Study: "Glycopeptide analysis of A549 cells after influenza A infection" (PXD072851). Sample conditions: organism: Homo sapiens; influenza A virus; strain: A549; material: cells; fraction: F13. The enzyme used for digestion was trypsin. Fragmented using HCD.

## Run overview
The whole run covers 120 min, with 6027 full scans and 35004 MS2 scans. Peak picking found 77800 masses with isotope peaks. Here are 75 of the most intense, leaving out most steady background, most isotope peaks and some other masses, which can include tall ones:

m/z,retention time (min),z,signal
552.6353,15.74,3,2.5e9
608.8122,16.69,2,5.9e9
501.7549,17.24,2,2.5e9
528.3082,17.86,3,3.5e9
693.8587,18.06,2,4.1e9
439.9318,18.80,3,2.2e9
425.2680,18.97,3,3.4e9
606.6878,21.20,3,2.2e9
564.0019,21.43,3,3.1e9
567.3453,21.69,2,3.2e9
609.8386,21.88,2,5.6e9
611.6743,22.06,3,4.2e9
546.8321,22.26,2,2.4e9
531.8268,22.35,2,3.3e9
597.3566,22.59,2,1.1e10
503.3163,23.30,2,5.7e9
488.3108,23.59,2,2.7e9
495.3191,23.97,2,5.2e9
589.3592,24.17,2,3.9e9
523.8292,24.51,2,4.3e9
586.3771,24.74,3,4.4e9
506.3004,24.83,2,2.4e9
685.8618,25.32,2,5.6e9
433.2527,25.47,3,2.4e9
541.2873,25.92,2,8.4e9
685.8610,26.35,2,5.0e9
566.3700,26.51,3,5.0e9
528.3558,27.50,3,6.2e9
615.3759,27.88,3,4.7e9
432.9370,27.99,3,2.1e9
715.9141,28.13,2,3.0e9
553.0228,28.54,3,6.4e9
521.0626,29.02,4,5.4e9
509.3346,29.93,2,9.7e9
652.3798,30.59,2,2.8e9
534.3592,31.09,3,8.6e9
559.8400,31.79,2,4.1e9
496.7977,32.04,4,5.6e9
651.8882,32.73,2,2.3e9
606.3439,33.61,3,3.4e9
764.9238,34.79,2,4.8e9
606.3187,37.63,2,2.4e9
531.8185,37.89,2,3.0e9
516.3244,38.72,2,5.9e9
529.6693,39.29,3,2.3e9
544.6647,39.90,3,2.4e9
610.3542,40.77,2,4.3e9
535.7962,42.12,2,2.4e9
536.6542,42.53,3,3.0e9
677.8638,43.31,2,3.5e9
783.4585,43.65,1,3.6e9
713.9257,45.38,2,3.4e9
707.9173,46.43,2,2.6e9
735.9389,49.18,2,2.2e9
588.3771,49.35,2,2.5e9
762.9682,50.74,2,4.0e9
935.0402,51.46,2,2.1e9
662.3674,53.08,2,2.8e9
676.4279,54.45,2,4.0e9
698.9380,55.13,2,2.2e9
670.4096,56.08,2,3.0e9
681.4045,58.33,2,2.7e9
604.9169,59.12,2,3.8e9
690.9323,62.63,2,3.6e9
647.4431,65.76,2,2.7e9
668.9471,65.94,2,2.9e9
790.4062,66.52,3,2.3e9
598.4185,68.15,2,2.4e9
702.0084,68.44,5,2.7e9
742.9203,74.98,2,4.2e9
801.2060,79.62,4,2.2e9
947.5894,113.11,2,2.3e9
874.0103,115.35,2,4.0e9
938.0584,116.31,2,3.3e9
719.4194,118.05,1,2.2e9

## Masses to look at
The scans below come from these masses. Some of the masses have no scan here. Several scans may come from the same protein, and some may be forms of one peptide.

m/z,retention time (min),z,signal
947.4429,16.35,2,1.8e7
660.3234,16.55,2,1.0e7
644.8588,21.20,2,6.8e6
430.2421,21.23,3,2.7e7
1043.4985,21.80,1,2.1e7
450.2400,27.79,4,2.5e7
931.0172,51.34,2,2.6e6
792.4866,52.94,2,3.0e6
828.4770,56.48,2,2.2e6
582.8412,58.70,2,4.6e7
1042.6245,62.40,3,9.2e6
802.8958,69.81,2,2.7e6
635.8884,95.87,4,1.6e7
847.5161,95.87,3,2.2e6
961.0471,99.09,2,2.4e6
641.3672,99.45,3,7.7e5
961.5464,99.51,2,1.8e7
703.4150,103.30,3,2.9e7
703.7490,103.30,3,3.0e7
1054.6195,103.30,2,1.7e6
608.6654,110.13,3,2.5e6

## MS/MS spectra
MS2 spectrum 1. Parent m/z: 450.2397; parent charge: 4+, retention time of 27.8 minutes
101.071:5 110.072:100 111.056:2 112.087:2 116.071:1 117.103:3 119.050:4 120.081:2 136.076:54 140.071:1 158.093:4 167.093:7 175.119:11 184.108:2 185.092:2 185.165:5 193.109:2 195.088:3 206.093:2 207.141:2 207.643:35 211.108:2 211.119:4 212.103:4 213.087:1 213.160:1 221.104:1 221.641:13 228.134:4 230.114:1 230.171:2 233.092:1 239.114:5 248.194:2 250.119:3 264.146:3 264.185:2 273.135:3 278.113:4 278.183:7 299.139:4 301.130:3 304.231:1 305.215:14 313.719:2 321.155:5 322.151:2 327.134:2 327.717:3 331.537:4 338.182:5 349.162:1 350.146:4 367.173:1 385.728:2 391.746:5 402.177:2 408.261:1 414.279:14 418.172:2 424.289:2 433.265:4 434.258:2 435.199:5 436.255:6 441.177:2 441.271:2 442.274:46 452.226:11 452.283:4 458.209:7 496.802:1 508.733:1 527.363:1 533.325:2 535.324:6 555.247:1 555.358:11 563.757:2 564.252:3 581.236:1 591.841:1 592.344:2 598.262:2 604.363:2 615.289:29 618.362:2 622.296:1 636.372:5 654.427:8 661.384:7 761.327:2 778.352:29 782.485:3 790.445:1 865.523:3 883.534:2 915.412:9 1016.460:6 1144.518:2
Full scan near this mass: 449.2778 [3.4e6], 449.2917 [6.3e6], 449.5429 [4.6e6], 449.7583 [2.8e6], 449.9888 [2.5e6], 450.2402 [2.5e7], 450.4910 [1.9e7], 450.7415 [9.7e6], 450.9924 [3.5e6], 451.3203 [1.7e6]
Peak identities:
y1	175.119
y2	338.182
y3	452.226
y4	615.289
y5	778.352
y6	915.412
y6++	458.209
y7	1016.460
y7++	508.733
y8	1144.518
y9++	622.296
b1	442.274
b1++	221.641
b2	555.358
b2++	278.183
b3	654.427
b3++	327.717
b4	782.485
b4++	391.746
b5	883.534
y1-NH3	158.093
y2-NH3	321.155
y3-NH3	435.199
y4-NH3	598.262
y5-NH3	761.327
y8-H2O++	563.757
y8-NH3++	564.252
b5-H2O	865.523
b5-H2O++	433.265
a1	414.279
a2	527.363
internal LV-CO	185.165
internal TH-CO	211.119
internal QT-H2O	212.103
internal LV	213.160
internal TH-H2O	221.104
internal VQ	228.134
internal QT	230.114
internal TH	239.114
internal YN-CO	250.119
internal HY-CO	273.135
internal YN	278.113
internal YY-CO	299.139
internal HY	301.130
internal YY	327.134
internal QTH-H2O	349.162
internal QTH	367.173
internal THY	402.177
internal YYN	441.177
immonium Q	101.071
immonium H	110.072
immonium R-NH3	112.087
immonium Y	136.076
cleaved tag	305.215
Possible identities:
1) (+304.21)-HLVQTHYYNYR - 99%

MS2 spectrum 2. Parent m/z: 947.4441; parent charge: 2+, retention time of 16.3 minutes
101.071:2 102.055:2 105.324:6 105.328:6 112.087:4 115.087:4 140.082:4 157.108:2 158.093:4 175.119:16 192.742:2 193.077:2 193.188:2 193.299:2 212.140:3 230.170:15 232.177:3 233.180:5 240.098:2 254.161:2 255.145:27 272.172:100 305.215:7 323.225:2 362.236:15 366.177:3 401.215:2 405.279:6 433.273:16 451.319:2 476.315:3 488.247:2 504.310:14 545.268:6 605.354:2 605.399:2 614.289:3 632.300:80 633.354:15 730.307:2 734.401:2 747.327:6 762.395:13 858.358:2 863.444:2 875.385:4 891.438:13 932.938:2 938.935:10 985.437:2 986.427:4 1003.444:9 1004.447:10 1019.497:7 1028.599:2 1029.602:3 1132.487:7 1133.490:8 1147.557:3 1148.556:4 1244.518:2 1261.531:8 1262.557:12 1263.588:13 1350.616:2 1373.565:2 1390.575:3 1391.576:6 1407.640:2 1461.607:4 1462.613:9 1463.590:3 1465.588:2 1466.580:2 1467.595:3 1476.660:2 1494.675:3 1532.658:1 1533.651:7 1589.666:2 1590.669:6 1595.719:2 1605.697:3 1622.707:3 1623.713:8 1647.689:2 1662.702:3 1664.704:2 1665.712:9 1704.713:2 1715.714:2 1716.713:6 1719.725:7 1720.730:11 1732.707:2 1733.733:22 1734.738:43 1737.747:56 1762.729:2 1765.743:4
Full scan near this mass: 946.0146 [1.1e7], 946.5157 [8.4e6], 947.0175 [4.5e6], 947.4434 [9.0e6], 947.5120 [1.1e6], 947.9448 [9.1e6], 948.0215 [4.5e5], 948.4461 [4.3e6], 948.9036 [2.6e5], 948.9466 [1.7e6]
Peak identities:
y1	175.119
y2	272.172
y3	401.215
y4	488.247
y5	545.268
y6	632.300
y7	747.327
y8	875.385
y9	1003.444
y10	1132.487
y11	1261.531
y12	1390.575
y13	1461.607
y14	1532.658
b1	362.236
b2	433.273
b3	504.310
b4	633.354
b5	762.395
b6	891.438
b7	1019.497
b8	1147.557
b13	1622.707
y1-H2O	157.108
y1-NH3	158.093
y2-H2O	254.161
y2-NH3	255.145
y6-H2O	614.289
y7-NH3	730.307
y8-NH3	858.358
y9-H2O	985.437
b13-NH3	1605.697
a2	405.279
a3	476.315
a4	605.354
a5	734.401
a6	863.444
parent-NH3++	938.935
immonium Q	101.071
immonium E	102.055
immonium R-NH3	112.087
cleaved tag	305.215
y9 13C	1004.447
y10 13C	1133.490
b8 13C	1148.556
Possible identities:
1) (+304.21)-GAAEEEQQDSGSEPR - 99%

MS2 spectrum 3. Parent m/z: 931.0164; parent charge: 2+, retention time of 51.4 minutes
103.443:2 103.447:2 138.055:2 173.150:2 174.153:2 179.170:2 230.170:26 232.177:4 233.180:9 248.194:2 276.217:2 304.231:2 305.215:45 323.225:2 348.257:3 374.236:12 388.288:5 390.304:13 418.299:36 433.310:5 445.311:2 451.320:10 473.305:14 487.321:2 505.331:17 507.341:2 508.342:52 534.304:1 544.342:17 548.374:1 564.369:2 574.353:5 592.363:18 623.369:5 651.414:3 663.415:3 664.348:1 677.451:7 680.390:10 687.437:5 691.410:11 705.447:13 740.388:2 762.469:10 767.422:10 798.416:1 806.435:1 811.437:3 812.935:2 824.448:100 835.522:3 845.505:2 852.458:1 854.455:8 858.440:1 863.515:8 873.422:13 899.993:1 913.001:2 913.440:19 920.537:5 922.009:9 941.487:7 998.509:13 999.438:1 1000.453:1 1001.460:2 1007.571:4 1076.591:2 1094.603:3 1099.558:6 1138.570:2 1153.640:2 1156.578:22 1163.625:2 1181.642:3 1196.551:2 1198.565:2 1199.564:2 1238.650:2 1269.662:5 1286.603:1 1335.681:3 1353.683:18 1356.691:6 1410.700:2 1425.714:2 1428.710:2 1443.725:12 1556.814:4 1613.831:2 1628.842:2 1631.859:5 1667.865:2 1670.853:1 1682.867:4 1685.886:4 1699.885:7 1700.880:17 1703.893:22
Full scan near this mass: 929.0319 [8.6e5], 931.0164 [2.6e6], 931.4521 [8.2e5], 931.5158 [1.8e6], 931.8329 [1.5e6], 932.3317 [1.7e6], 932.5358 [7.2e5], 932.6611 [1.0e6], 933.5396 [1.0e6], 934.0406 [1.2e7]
Peak identities:
y1	451.320
y2	508.342
y3	623.369
y4	680.390
y5	767.422
y6	854.455
y7	941.487
y8	998.509
y9	1099.558
y10	1156.578
y11	1269.662
y12	1356.691
y13	1443.725
b1	418.299
b2	505.331
b3	592.363
b4	705.447
b5	762.469
b6	863.515
b7	920.537
b8	1007.571
b9	1094.603
b10	1181.642
b11	1238.650
b12	1353.683
b13	1410.700
y1-H2O	433.310
y10-H2O	1138.570
y13-H2O	1425.714
b2-H2O	487.321
b3-H2O	574.353
b4-H2O	687.437
b6-H2O	845.505
b9-H2O	1076.591
b10-H2O	1163.625
b12-H2O	1335.681
a1	390.304
a3	564.369
a4	677.451
a6	835.522
a10	1153.640
parent-H2O++	922.009
cleaved tag	305.215
Possible identities:
1) (+304.21)-LSSLGTGSSSGN(+0.98)GK(+304.21) - 99%

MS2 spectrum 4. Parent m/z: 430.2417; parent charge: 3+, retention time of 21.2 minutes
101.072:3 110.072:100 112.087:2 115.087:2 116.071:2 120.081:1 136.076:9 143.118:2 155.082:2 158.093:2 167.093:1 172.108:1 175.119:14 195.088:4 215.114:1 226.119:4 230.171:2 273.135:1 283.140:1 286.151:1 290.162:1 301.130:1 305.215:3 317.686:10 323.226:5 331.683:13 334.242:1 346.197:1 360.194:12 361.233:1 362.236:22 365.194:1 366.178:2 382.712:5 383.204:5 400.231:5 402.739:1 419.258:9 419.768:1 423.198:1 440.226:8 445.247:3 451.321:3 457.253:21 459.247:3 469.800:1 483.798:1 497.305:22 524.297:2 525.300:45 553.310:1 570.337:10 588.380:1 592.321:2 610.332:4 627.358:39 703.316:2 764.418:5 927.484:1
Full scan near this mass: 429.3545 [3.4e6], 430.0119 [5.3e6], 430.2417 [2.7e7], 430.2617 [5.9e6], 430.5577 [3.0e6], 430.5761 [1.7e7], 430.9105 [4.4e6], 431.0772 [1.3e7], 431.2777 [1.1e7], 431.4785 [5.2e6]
Peak identities:
y1	175.119
y3	400.231
y4	457.253
y5	570.337
y6	627.358
y7	764.418
y7++	382.712
y8	927.484
b1	362.236
b2	525.300
b3++	331.683
b4++	360.194
b6++	445.247
y1-NH3	158.093
y2-NH3	286.151
y3-NH3	383.204
y4-NH3	440.226
y5-NH3	553.310
y6-NH3	610.332
a1	334.242
a2	497.305
internal GP	155.082
internal HG-CO	167.093
internal HG	195.088
internal PQ	226.119
internal YH-CO	273.135
internal GPQ	283.140
internal YH	301.130
internal HGLG	365.194
immonium Q	101.072
immonium H	110.072
immonium R-NH3	112.087
immonium Y	136.076
cleaved tag	305.215
Possible identities:
1) (+304.21)-GYHGLGPQR - 99%

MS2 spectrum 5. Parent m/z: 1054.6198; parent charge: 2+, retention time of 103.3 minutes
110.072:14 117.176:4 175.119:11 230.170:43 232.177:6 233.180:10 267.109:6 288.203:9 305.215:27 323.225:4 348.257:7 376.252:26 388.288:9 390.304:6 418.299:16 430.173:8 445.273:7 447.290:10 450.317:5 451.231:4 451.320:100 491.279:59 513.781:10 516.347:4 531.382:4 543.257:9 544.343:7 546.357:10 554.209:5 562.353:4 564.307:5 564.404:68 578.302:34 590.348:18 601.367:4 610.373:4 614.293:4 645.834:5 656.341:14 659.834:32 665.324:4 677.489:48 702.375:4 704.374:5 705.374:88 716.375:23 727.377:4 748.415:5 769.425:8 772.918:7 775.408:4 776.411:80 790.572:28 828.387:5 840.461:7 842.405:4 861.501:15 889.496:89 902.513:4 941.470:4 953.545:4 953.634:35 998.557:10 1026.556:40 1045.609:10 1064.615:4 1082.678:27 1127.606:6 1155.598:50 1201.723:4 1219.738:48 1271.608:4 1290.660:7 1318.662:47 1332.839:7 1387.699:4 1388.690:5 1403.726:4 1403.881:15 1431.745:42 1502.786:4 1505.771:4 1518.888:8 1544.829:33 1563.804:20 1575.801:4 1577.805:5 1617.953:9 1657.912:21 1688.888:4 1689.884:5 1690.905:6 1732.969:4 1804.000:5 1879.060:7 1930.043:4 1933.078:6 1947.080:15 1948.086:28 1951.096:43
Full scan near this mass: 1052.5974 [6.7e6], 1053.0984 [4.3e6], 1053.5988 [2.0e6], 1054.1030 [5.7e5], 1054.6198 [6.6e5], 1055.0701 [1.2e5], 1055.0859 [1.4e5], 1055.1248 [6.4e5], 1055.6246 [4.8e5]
Peak identities:
y1	451.320
y2	564.404
y3	677.489
y4	790.572
y5	953.634
y6	1082.678
y7	1219.738
y7++	610.373
y10	1518.888
y11	1617.953
y12	1732.969
b1	376.252
b2	491.279
b3	590.348
b4	705.374
b5	776.411
b6	889.496
b7	1026.556
b7++	513.781
b8	1155.598
b8++	578.302
b9	1318.662
b9++	659.834
b10	1431.745
b10++	716.375
b11	1544.829
b11++	772.918
b12	1657.912
y7-H2O	1201.723
y7-H2O++	601.367
a1	348.257
a3	562.353
a5	748.415
a6	861.501
a7	998.557
a8	1127.606
a9	1290.660
parent-H2O++	1045.609
internal HE	267.109
internal HEY	430.173
internal AIHE	451.231
internal IHEY	543.257
immonium H	110.072
cleaved tag	305.215
Possible identities:
1) (+304.21)-ADVDAIHEYLLLK(+304.21) - 99%

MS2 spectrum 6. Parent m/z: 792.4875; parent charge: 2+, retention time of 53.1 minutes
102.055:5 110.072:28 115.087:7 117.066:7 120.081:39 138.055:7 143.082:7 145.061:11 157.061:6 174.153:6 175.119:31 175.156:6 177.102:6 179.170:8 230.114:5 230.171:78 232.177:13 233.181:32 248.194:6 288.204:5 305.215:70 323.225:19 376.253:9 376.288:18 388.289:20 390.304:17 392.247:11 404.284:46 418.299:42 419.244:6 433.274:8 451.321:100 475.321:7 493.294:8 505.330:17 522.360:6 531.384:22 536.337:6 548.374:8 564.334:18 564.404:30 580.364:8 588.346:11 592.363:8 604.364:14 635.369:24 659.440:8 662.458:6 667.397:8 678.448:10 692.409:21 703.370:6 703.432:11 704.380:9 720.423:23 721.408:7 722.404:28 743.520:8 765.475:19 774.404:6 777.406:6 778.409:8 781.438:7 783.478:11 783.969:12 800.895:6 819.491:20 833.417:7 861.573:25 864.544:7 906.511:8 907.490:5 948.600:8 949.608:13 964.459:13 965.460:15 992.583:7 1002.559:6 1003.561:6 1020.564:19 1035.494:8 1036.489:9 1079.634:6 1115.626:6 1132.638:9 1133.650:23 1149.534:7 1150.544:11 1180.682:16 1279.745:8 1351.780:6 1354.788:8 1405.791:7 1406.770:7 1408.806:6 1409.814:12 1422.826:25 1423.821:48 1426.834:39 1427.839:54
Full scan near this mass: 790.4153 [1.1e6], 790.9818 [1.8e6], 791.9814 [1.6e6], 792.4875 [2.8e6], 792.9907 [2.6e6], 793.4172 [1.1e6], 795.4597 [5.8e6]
Peak identities:
y1	451.321
y2	564.404
y3	678.448
y4	765.475
y5	864.544
y7	1079.634
y8	1180.682
b1	404.284
b2	505.330
b3	592.363
b4	720.423
b5	819.491
b7	1020.564
b8	1133.650
b7-H2O	1002.559
a1	376.288
parent-H2O++	783.478
parent-NH3++	783.969
cleaved tag	305.215
b7-H2O 13C	1003.561
Possible identities:
1) (+304.21)-VTSQVSNLK(+304.21) - 99%

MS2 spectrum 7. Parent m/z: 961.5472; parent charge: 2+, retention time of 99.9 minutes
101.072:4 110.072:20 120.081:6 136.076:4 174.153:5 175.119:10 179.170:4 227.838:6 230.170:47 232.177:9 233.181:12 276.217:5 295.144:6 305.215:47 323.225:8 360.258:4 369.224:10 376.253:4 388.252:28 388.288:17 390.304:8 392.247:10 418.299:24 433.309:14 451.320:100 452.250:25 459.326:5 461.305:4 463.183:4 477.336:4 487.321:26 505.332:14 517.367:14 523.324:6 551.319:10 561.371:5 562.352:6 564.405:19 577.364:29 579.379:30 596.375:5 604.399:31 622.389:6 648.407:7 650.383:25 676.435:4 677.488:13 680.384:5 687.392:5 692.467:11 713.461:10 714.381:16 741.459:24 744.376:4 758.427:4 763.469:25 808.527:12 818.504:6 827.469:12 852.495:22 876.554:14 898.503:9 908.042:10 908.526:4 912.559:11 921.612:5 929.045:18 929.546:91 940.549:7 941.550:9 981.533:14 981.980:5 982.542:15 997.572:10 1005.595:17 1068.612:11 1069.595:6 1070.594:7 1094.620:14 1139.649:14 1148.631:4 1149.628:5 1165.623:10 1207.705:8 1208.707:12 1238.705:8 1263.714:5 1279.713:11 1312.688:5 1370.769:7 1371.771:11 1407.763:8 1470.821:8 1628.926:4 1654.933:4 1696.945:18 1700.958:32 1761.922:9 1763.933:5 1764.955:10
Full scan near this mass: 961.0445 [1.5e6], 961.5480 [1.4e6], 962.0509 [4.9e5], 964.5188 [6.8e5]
Peak identities:
y1	451.320
y2	579.379
y3	692.467
y4	852.495
y5	981.533
y6	1094.620
y7	1207.705
y8	1370.769
b1	452.250
b2	551.319
b3	714.381
b4	827.469
b5	940.549
b6	1069.595
y1-H2O	433.309
y2-H2O	561.371
y2-NH3	562.352
b2-CH4SO	487.321
b3-CH4SO	650.383
b4-CH4SO	763.469
b5-CH4SO	876.554
b6-CH4SO	1005.595
b7-CH4SO	1165.623
a2	523.324
a5	912.559
parent-CH4SO++	929.045
immonium Q	101.072
immonium Y	136.076
cleaved tag	305.215
parent-CH4SO++ 13C	929.546
b5 13C	941.550
y5 13C	982.542
b6 13C	1070.594
y7 13C	1208.707
y8 13C	1371.771
Possible identities:
1) (+304.21)-M(+15.99)VYLLEC(+57.02)LQK(+304.21) via the M+1 peak - 99%

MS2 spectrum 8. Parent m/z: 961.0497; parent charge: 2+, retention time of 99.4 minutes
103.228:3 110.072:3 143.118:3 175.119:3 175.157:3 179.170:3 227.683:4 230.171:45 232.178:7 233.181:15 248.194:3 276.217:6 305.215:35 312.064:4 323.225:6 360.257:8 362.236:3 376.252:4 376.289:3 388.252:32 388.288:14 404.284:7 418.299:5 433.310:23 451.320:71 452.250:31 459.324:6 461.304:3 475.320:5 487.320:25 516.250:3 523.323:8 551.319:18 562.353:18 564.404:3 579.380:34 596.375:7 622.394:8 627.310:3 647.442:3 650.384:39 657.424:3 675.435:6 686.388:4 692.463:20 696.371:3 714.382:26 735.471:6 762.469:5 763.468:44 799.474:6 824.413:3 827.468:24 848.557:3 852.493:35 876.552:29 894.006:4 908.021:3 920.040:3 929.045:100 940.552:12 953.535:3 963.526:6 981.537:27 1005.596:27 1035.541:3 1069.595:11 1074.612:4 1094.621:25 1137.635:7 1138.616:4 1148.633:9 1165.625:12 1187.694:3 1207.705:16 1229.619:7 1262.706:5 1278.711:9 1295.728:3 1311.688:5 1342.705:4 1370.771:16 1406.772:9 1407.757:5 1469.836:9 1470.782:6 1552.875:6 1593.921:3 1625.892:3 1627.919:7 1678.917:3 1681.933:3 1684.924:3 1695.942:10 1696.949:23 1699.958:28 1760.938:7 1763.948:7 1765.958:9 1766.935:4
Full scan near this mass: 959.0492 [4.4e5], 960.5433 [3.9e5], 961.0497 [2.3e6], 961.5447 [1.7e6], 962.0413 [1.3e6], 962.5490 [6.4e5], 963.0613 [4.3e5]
Peak identities:
y1	451.320
y2	579.380
y3	692.463
y4	852.493
y5	981.537
y6	1094.621
y7	1207.705
y8	1370.771
y9	1469.836
b1	452.250
b2	551.319
b3	714.382
b4	827.468
b5	940.552
b6	1069.595
b7	1229.619
b8	1342.705
y1-H2O	433.310
y2-NH3	562.353
y3-NH3	675.435
y5-H2O	963.526
b2-CH4SO	487.320
b3-CH4SO	650.384
b3-H2O	696.371
b4-CH4SO	763.468
b5-CH4SO	876.552
b6-CH4SO	1005.596
b7-CH4SO	1165.625
b8-CH4SO	1278.711
b9-CH4SO	1406.772
a2	523.323
a3	686.388
a4	799.474
parent-CH4SO++	929.045
internal LLEC(+57.02)	516.250
cleaved tag	305.215
Possible identities:
1) (+304.21)-M(+15.99)VYLLEC(+57.02)LQK(+304.21) - 90%

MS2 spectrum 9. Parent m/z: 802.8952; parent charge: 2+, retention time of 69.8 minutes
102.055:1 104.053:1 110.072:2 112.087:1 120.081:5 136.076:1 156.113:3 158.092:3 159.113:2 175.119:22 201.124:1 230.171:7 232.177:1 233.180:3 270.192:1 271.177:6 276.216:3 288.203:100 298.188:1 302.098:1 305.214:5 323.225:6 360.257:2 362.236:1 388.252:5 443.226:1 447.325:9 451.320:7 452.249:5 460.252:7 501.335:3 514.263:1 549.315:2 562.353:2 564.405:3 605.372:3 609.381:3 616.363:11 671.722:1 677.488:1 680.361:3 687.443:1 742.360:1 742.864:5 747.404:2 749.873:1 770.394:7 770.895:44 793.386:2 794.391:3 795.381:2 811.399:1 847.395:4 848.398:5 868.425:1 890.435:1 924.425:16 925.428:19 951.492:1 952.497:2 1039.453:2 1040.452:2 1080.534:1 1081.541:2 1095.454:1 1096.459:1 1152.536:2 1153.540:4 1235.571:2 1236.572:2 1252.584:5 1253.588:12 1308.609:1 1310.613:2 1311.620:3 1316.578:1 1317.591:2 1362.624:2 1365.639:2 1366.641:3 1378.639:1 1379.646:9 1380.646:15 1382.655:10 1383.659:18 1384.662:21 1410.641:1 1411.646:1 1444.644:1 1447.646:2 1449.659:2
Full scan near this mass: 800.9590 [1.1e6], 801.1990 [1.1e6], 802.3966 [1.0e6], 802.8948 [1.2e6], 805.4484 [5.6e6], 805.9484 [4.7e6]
Peak identities:
y1	175.119
y2	288.203
y4	460.252
y7	793.386
y8	924.425
y9	1039.453
y10	1152.536
b1	452.249
b3	680.361
b4	811.399
b5	868.425
b9	1316.578
y1-NH3	158.092
y2-H2O	270.192
y2-NH3	271.177
y4-NH3	443.226
b2-CH4SO	501.335
b3-CH4SO	616.363
b4-CH4SO	747.404
b6-CH4SO	951.492
b7-CH4SO	1080.534
b9-CH4SO	1252.584
b10-H2O	1411.646
parent-CH4SO++	770.394
internal EGD	302.098
immonium E	102.055
immonium M	104.053
immonium R-NH3	112.087
immonium F	120.081
cleaved tag	305.214
parent-CH4SO++ 13C	770.895
y7 13C	794.391
y8 13C	925.428
b6-CH4SO 13C	952.497
y9 13C	1040.452
b7-CH4SO 13C	1081.541
y10 13C	1153.540
b9-CH4SO 13C	1253.588
b9 13C	1317.591
Possible identities:
1) (+304.21)-M(+15.99)IDMGFEGDIR via the M+1 peak - 99%

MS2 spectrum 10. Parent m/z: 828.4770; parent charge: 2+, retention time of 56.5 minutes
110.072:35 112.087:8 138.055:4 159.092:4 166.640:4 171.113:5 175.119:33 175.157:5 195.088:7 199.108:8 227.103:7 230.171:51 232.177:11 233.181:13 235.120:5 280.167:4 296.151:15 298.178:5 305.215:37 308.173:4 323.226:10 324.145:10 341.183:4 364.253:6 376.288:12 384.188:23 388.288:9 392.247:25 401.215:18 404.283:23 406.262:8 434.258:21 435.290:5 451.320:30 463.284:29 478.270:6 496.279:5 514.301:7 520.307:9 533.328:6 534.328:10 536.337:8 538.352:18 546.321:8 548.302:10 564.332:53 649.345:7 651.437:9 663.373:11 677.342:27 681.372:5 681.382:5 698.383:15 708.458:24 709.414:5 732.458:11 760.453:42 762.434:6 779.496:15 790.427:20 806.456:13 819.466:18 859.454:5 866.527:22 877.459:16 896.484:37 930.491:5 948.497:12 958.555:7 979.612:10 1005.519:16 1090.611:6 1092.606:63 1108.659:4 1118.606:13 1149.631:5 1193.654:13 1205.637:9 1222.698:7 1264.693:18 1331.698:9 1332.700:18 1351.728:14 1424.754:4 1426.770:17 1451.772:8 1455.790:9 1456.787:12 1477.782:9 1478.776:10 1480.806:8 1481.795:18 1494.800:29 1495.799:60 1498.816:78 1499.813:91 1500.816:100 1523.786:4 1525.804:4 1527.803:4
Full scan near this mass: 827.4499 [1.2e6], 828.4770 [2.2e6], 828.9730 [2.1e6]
Peak identities:
y1	451.320
y2	538.352
y3	651.437
y4	708.458
y5	779.496
y6	866.527
y7	979.612
y8	1108.659
y9	1222.698
b1	434.258
b2	548.302
b3	677.342
b4	790.427
b5	877.459
b6	948.497
b7	1005.519
b8	1118.606
b9	1205.637
y8-NH3++	546.321
b5-H2O	859.454
b6-H2O	930.491
a1	406.262
a2	520.307
a3	649.345
a4	762.434
a8	1090.611
parent-H2O++	819.466
cleaved tag	305.215
Possible identities:
1) (+304.21)-ENELSAGLSK(+304.21) - 99%

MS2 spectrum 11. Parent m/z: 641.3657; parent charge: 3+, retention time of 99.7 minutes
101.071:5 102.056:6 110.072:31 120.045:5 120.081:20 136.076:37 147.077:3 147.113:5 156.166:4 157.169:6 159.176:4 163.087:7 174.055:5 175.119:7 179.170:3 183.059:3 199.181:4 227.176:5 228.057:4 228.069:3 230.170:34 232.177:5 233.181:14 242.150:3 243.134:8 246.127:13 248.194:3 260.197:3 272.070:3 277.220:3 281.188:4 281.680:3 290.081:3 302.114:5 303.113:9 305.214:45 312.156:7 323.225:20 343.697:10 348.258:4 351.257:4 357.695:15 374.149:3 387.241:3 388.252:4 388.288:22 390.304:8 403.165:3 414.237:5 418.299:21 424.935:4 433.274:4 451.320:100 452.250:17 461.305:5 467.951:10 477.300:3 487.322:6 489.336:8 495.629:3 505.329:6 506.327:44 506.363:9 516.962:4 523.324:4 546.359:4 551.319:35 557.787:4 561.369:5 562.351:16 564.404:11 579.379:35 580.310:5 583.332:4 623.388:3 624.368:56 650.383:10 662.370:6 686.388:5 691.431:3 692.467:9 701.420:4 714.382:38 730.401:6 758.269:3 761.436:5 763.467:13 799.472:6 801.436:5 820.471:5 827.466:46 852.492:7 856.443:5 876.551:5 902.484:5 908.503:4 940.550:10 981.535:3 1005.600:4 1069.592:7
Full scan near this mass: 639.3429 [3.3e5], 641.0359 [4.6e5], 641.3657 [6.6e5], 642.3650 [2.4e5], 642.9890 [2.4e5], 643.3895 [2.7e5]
Peak identities:
y1	451.320
y2	579.379
y3	692.467
y4	852.492
y5	981.535
b1	452.250
b2	551.319
b3	714.382
b4	827.466
b5	940.550
b6	1069.592
y2-H2O	561.369
y2-NH3	562.351
y2-NH3++	281.680
b2-CH4SO	487.322
b3-CH4SO	650.383
b4-CH4SO	763.467
b5-CH4SO	876.551
b6-CH4SO	1005.600
a2	523.324
a3	686.388
a4	799.472
internal LEC(+57.02)	403.165
immonium Q	101.071
immonium E	102.056
immonium Y	136.076
cleaved tag	305.214
Possible identities:
1) (+304.21)-M(+15.99)VYLLEC(+57.02)LQK(+304.21) via the M+1 peak - 99%

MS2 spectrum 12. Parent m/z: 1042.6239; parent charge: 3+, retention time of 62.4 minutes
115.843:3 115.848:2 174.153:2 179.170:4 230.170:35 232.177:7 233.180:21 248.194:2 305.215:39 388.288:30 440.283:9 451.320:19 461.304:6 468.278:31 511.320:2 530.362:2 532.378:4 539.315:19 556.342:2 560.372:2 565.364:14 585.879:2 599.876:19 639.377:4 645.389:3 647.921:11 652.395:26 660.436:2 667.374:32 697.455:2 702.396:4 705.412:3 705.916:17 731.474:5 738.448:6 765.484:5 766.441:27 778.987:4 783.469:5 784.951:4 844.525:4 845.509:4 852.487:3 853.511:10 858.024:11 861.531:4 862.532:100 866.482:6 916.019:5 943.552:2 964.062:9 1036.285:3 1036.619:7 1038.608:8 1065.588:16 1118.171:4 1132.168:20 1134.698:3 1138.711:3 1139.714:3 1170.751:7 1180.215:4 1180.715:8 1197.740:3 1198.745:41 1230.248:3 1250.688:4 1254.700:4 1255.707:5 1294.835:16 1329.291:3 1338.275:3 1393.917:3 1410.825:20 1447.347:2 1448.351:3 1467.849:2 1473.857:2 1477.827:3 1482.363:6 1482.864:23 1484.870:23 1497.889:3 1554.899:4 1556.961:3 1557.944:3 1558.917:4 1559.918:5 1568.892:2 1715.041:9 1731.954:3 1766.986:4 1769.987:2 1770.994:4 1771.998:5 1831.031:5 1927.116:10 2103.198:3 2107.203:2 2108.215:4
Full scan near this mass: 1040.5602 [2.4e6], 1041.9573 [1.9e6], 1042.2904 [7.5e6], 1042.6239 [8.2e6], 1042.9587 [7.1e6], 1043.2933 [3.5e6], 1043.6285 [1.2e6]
Peak identities:
y1	451.320
y2	565.364
y3	652.395
y4	765.484
y5	862.532
y6	1294.835
y6++	647.921
y7++	697.455
y8	1556.961
y8++	778.987
y10	1715.041
y10++	858.024
y12	1927.116
y12++	964.062
y13++	1180.215
y16++	1329.291
b1	468.278
b2	539.315
b3	667.374
b4	766.441
b5	1198.745
b5++	599.876
b7	1410.825
b7++	705.916
b8	1467.849
b9	1568.892
b9++	784.951
b10	1731.954
b10++	866.482
b11	1831.031
b11++	916.019
b12++	1132.168
y5-H2O	844.525
y5-NH3	845.509
a1	440.283
a2	511.320
a3	639.377
a4	738.448
a5	1170.751
parent-H2O+++	1036.285
parent-NH3+++	1036.619
internal K(+304.21)P	530.362
internal VK(+304.21)	532.378
internal K(+304.21)PD	645.389
internal QVK(+304.21)	660.436
internal AQVK(+304.21)	731.474
cleaved tag	305.215
y13++ 13C	1180.715
Possible identities:
1) (+304.21)-YAQVK(+304.21)PDGTYVK(+304.21)PLSNK(+304.21) via the M+1 peak - 99%

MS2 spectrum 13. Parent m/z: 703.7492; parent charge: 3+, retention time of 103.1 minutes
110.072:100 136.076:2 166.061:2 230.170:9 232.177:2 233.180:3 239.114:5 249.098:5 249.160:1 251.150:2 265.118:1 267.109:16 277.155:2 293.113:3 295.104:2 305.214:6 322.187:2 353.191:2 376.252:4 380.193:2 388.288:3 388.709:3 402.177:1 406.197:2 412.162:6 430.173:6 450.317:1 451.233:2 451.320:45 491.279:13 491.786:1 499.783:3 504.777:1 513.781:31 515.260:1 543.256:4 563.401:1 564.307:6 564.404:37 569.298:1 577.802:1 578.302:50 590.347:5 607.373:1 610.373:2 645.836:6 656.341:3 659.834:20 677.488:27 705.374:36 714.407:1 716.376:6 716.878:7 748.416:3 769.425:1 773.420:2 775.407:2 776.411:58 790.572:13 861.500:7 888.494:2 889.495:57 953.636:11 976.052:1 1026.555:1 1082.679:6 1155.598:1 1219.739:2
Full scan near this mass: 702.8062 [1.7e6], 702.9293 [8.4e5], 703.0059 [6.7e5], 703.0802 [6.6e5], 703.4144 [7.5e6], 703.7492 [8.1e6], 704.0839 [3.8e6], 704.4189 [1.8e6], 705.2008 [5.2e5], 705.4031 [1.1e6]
Peak identities:
y1	451.320
y2	564.404
y3	677.488
y4	790.572
y5	953.636
y6	1082.679
y7	1219.739
y7++	610.373
b1	376.252
b2	491.279
b3	590.347
b4	705.374
b5	776.411
b6	889.495
b7	1026.555
b7++	513.781
b8	1155.598
b8++	578.302
b9++	659.834
b10++	716.376
b7-H2O++	504.777
b8-H2O++	569.298
a5	748.416
a6	861.500
internal HE-CO	239.114
internal HE-H2O	249.098
internal YL-CO	249.160
internal IH	251.150
internal EY-CO	265.118
internal HE	267.109
internal YL	277.155
internal EY	293.113
internal AIH	322.187
internal IHE	380.193
internal EYL	406.197
internal HEY-H2O	412.162
internal HEY	430.173
internal AIHE	451.233
internal IHEY	543.256
immonium H	110.072
immonium Y	136.076
cleaved tag	305.214
b10++ 13C	716.878
Possible identities:
1) (+304.21)-ADVDAIHEYLLLK(+304.21) via the M+1 peak - 99%

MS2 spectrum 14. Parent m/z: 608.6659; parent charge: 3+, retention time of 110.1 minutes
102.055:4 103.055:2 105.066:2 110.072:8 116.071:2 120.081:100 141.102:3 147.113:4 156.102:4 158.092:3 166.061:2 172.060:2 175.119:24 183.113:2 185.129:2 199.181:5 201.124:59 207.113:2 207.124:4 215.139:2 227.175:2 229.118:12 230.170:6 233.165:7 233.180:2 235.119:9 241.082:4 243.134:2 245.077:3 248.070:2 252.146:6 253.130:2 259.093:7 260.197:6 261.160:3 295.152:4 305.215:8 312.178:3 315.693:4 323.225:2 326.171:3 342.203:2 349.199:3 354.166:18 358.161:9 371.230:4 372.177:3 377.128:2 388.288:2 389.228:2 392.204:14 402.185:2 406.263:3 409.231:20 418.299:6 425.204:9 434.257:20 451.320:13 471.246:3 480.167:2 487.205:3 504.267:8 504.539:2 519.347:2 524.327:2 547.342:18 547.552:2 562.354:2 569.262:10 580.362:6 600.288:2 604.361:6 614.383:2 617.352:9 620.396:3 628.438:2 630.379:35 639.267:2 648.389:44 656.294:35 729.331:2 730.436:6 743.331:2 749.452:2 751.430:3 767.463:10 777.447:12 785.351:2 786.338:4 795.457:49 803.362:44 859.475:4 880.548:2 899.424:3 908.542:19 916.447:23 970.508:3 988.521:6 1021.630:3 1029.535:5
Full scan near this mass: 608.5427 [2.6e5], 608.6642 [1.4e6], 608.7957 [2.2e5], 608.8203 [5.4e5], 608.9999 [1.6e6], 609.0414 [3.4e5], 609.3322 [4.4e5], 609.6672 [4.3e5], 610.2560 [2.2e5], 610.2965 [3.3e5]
Peak identities:
y1	175.119
y2	312.178
y3	409.231
y4	569.262
y5	656.294
y6	803.362
y6++	402.185
y7	916.447
y8	1029.535
b1	434.257
b2	547.342
b3	648.389
b4	795.457
b5	908.542
b6	1021.630
y1-NH3	158.092
y2-NH3	295.152
y3-NH3	392.204
y5-NH3	639.267
y6-H2O	785.351
y6-NH3	786.338
y7-NH3	899.424
b3-H2O	630.379
b4-H2O	777.447
a1	406.263
a2	519.347
a3	620.396
a4	767.463
a5	880.548
internal LL-CO	199.181
internal PH-CO	207.124
internal LT	215.139
internal LL	227.175
internal FL-CO	233.165
internal PH	235.119
internal SC(+57.02)	248.070
internal FL	261.160
immonium E	102.055
immonium H	110.072
immonium F	120.081
cleaved tag	305.215
Possible identities:
1) (+304.21)-ELTFLLFSC(+57.02)PHR - 99%

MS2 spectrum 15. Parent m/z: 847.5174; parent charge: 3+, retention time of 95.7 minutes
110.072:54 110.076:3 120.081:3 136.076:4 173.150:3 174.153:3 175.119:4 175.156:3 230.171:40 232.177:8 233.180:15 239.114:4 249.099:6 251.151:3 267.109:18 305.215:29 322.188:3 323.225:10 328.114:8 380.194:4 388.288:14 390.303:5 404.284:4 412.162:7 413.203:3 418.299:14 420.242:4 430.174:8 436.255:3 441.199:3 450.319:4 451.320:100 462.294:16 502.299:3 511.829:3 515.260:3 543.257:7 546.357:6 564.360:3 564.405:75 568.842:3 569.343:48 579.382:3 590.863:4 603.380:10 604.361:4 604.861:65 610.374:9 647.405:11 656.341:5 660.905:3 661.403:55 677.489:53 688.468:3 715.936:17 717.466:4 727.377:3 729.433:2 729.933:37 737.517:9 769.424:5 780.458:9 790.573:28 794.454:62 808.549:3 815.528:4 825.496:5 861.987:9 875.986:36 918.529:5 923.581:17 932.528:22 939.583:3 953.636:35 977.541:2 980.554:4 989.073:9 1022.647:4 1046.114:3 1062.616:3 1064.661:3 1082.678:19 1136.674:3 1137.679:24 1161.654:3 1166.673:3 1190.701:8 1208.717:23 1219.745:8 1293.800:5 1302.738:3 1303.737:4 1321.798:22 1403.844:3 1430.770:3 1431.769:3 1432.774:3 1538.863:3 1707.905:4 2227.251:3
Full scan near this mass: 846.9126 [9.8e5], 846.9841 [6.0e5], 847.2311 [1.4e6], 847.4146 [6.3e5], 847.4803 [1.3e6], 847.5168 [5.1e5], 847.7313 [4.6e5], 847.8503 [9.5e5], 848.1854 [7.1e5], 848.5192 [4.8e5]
Compared with scan 5, this peptide measures about 432.31 Da heavier. Shared peaks include that scan's y1, y2, y3, y4, y5, y6, y7 and y7++. Shifted by that mass: that scan's b1 to 808.549 (b2 here), b2 to 923.581 (b3 here), b3 to 1022.647 (b4 here), b4 to 1137.679 (b5 here), b5 to 1208.717 (b6 here).
Peak identities:
y1	451.320
y2	564.405
y3	677.489
y4	790.573
y5	953.636
y6	1082.678
y7	1219.745
y7++	610.374
b1	737.517
b2	808.549
b3	923.581
b3++	462.294
b4	1022.647
b4++	511.829
b5	1137.679
b5++	569.343
b6	1208.717
b6++	604.861
b7	1321.798
b7++	661.403
b8++	729.933
b9++	794.454
b10++	875.986
b11++	932.528
b12++	989.073
y6-H2O	1064.661
b6-H2O	1190.701
b12-NH3++	980.554
a7	1293.800
internal HE-CO	239.114
internal HE-H2O	249.099
internal IH	251.151
internal HE	267.109
internal AIH	322.188
internal IHE	380.194
internal HEY-H2O	412.162
internal HEY	430.174
internal IHEY	543.257
immonium H	110.072
immonium Y	136.076
cleaved tag	305.215
Possible identities:
1) (+304.21)-K(+304.21)ADVDAIHEYLLLK(+304.21) - 99%

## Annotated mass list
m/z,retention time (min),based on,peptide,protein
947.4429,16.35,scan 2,(+304.21)-GAAEEEQQDSGSEPR,DDX41
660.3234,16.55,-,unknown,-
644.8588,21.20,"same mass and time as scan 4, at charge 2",(+304.21)-GYHGLGPQR,EAPP
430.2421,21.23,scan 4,(+304.21)-GYHGLGPQR,EAPP
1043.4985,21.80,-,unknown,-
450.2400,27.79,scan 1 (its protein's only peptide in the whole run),(+304.21)-HLVQTHYYNYR,RPP40 (rests on one peptide)
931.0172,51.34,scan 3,(+304.21)-LSSLGTGSSSGN(+0.98)GK(+304.21),EAPP
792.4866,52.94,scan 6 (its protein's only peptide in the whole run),(+304.21)-VTSQVSNLK(+304.21),USPL1 (rests on one peptide)
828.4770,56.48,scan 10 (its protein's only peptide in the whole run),(+304.21)-ENELSAGLSK(+304.21),GMNN (rests on one peptide)
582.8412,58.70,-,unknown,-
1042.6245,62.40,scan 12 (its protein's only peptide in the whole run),(+304.21)-YAQVK(+304.21)PDGTYVK(+304.21)PLSNK(+304.21) via the M+1 peak,ACOX1 (rests on one peptide)
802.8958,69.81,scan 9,(+304.21)-M(+15.99)IDMGFEGDIR via the M+1 peak,DDX41
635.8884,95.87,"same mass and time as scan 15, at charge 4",(+304.21)-K(+304.21)ADVDAIHEYLLLK(+304.21),DDX41
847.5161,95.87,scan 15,(+304.21)-K(+304.21)ADVDAIHEYLLLK(+304.21),DDX41
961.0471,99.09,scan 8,(+304.21)-M(+15.99)VYLLEC(+57.02)LQK(+304.21),DDX41
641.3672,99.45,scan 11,(+304.21)-M(+15.99)VYLLEC(+57.02)LQK(+304.21) via the M+1 peak,DDX41
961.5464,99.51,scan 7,(+304.21)-M(+15.99)VYLLEC(+57.02)LQK(+304.21) via the M+1 peak,DDX41
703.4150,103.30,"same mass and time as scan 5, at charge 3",(+304.21)-ADVDAIHEYLLLK(+304.21),DDX41
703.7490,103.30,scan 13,(+304.21)-ADVDAIHEYLLLK(+304.21) via the M+1 peak,DDX41
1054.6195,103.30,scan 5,(+304.21)-ADVDAIHEYLLLK(+304.21),DDX41
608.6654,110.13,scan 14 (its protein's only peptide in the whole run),(+304.21)-ELTFLLFSC(+57.02)PHR,FCGRT (rests on one peptide)

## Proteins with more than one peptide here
- Scans 2, 5, 7, 8, 9, 11, 13 and 15: 5 peptides of Probable ATP-dependent RNA helicase DDX41 (DDX41, Q9UJV9). These scans cover residues 57-71, 349-359, 421-430 and 442-455 of its 622 residues.
- Scans 3 and 4: 2 peptides of E2F-associated phosphoprotein (EAPP, Q56P03). These scans cover residues 80-93 and 157-165 of its 285 residues.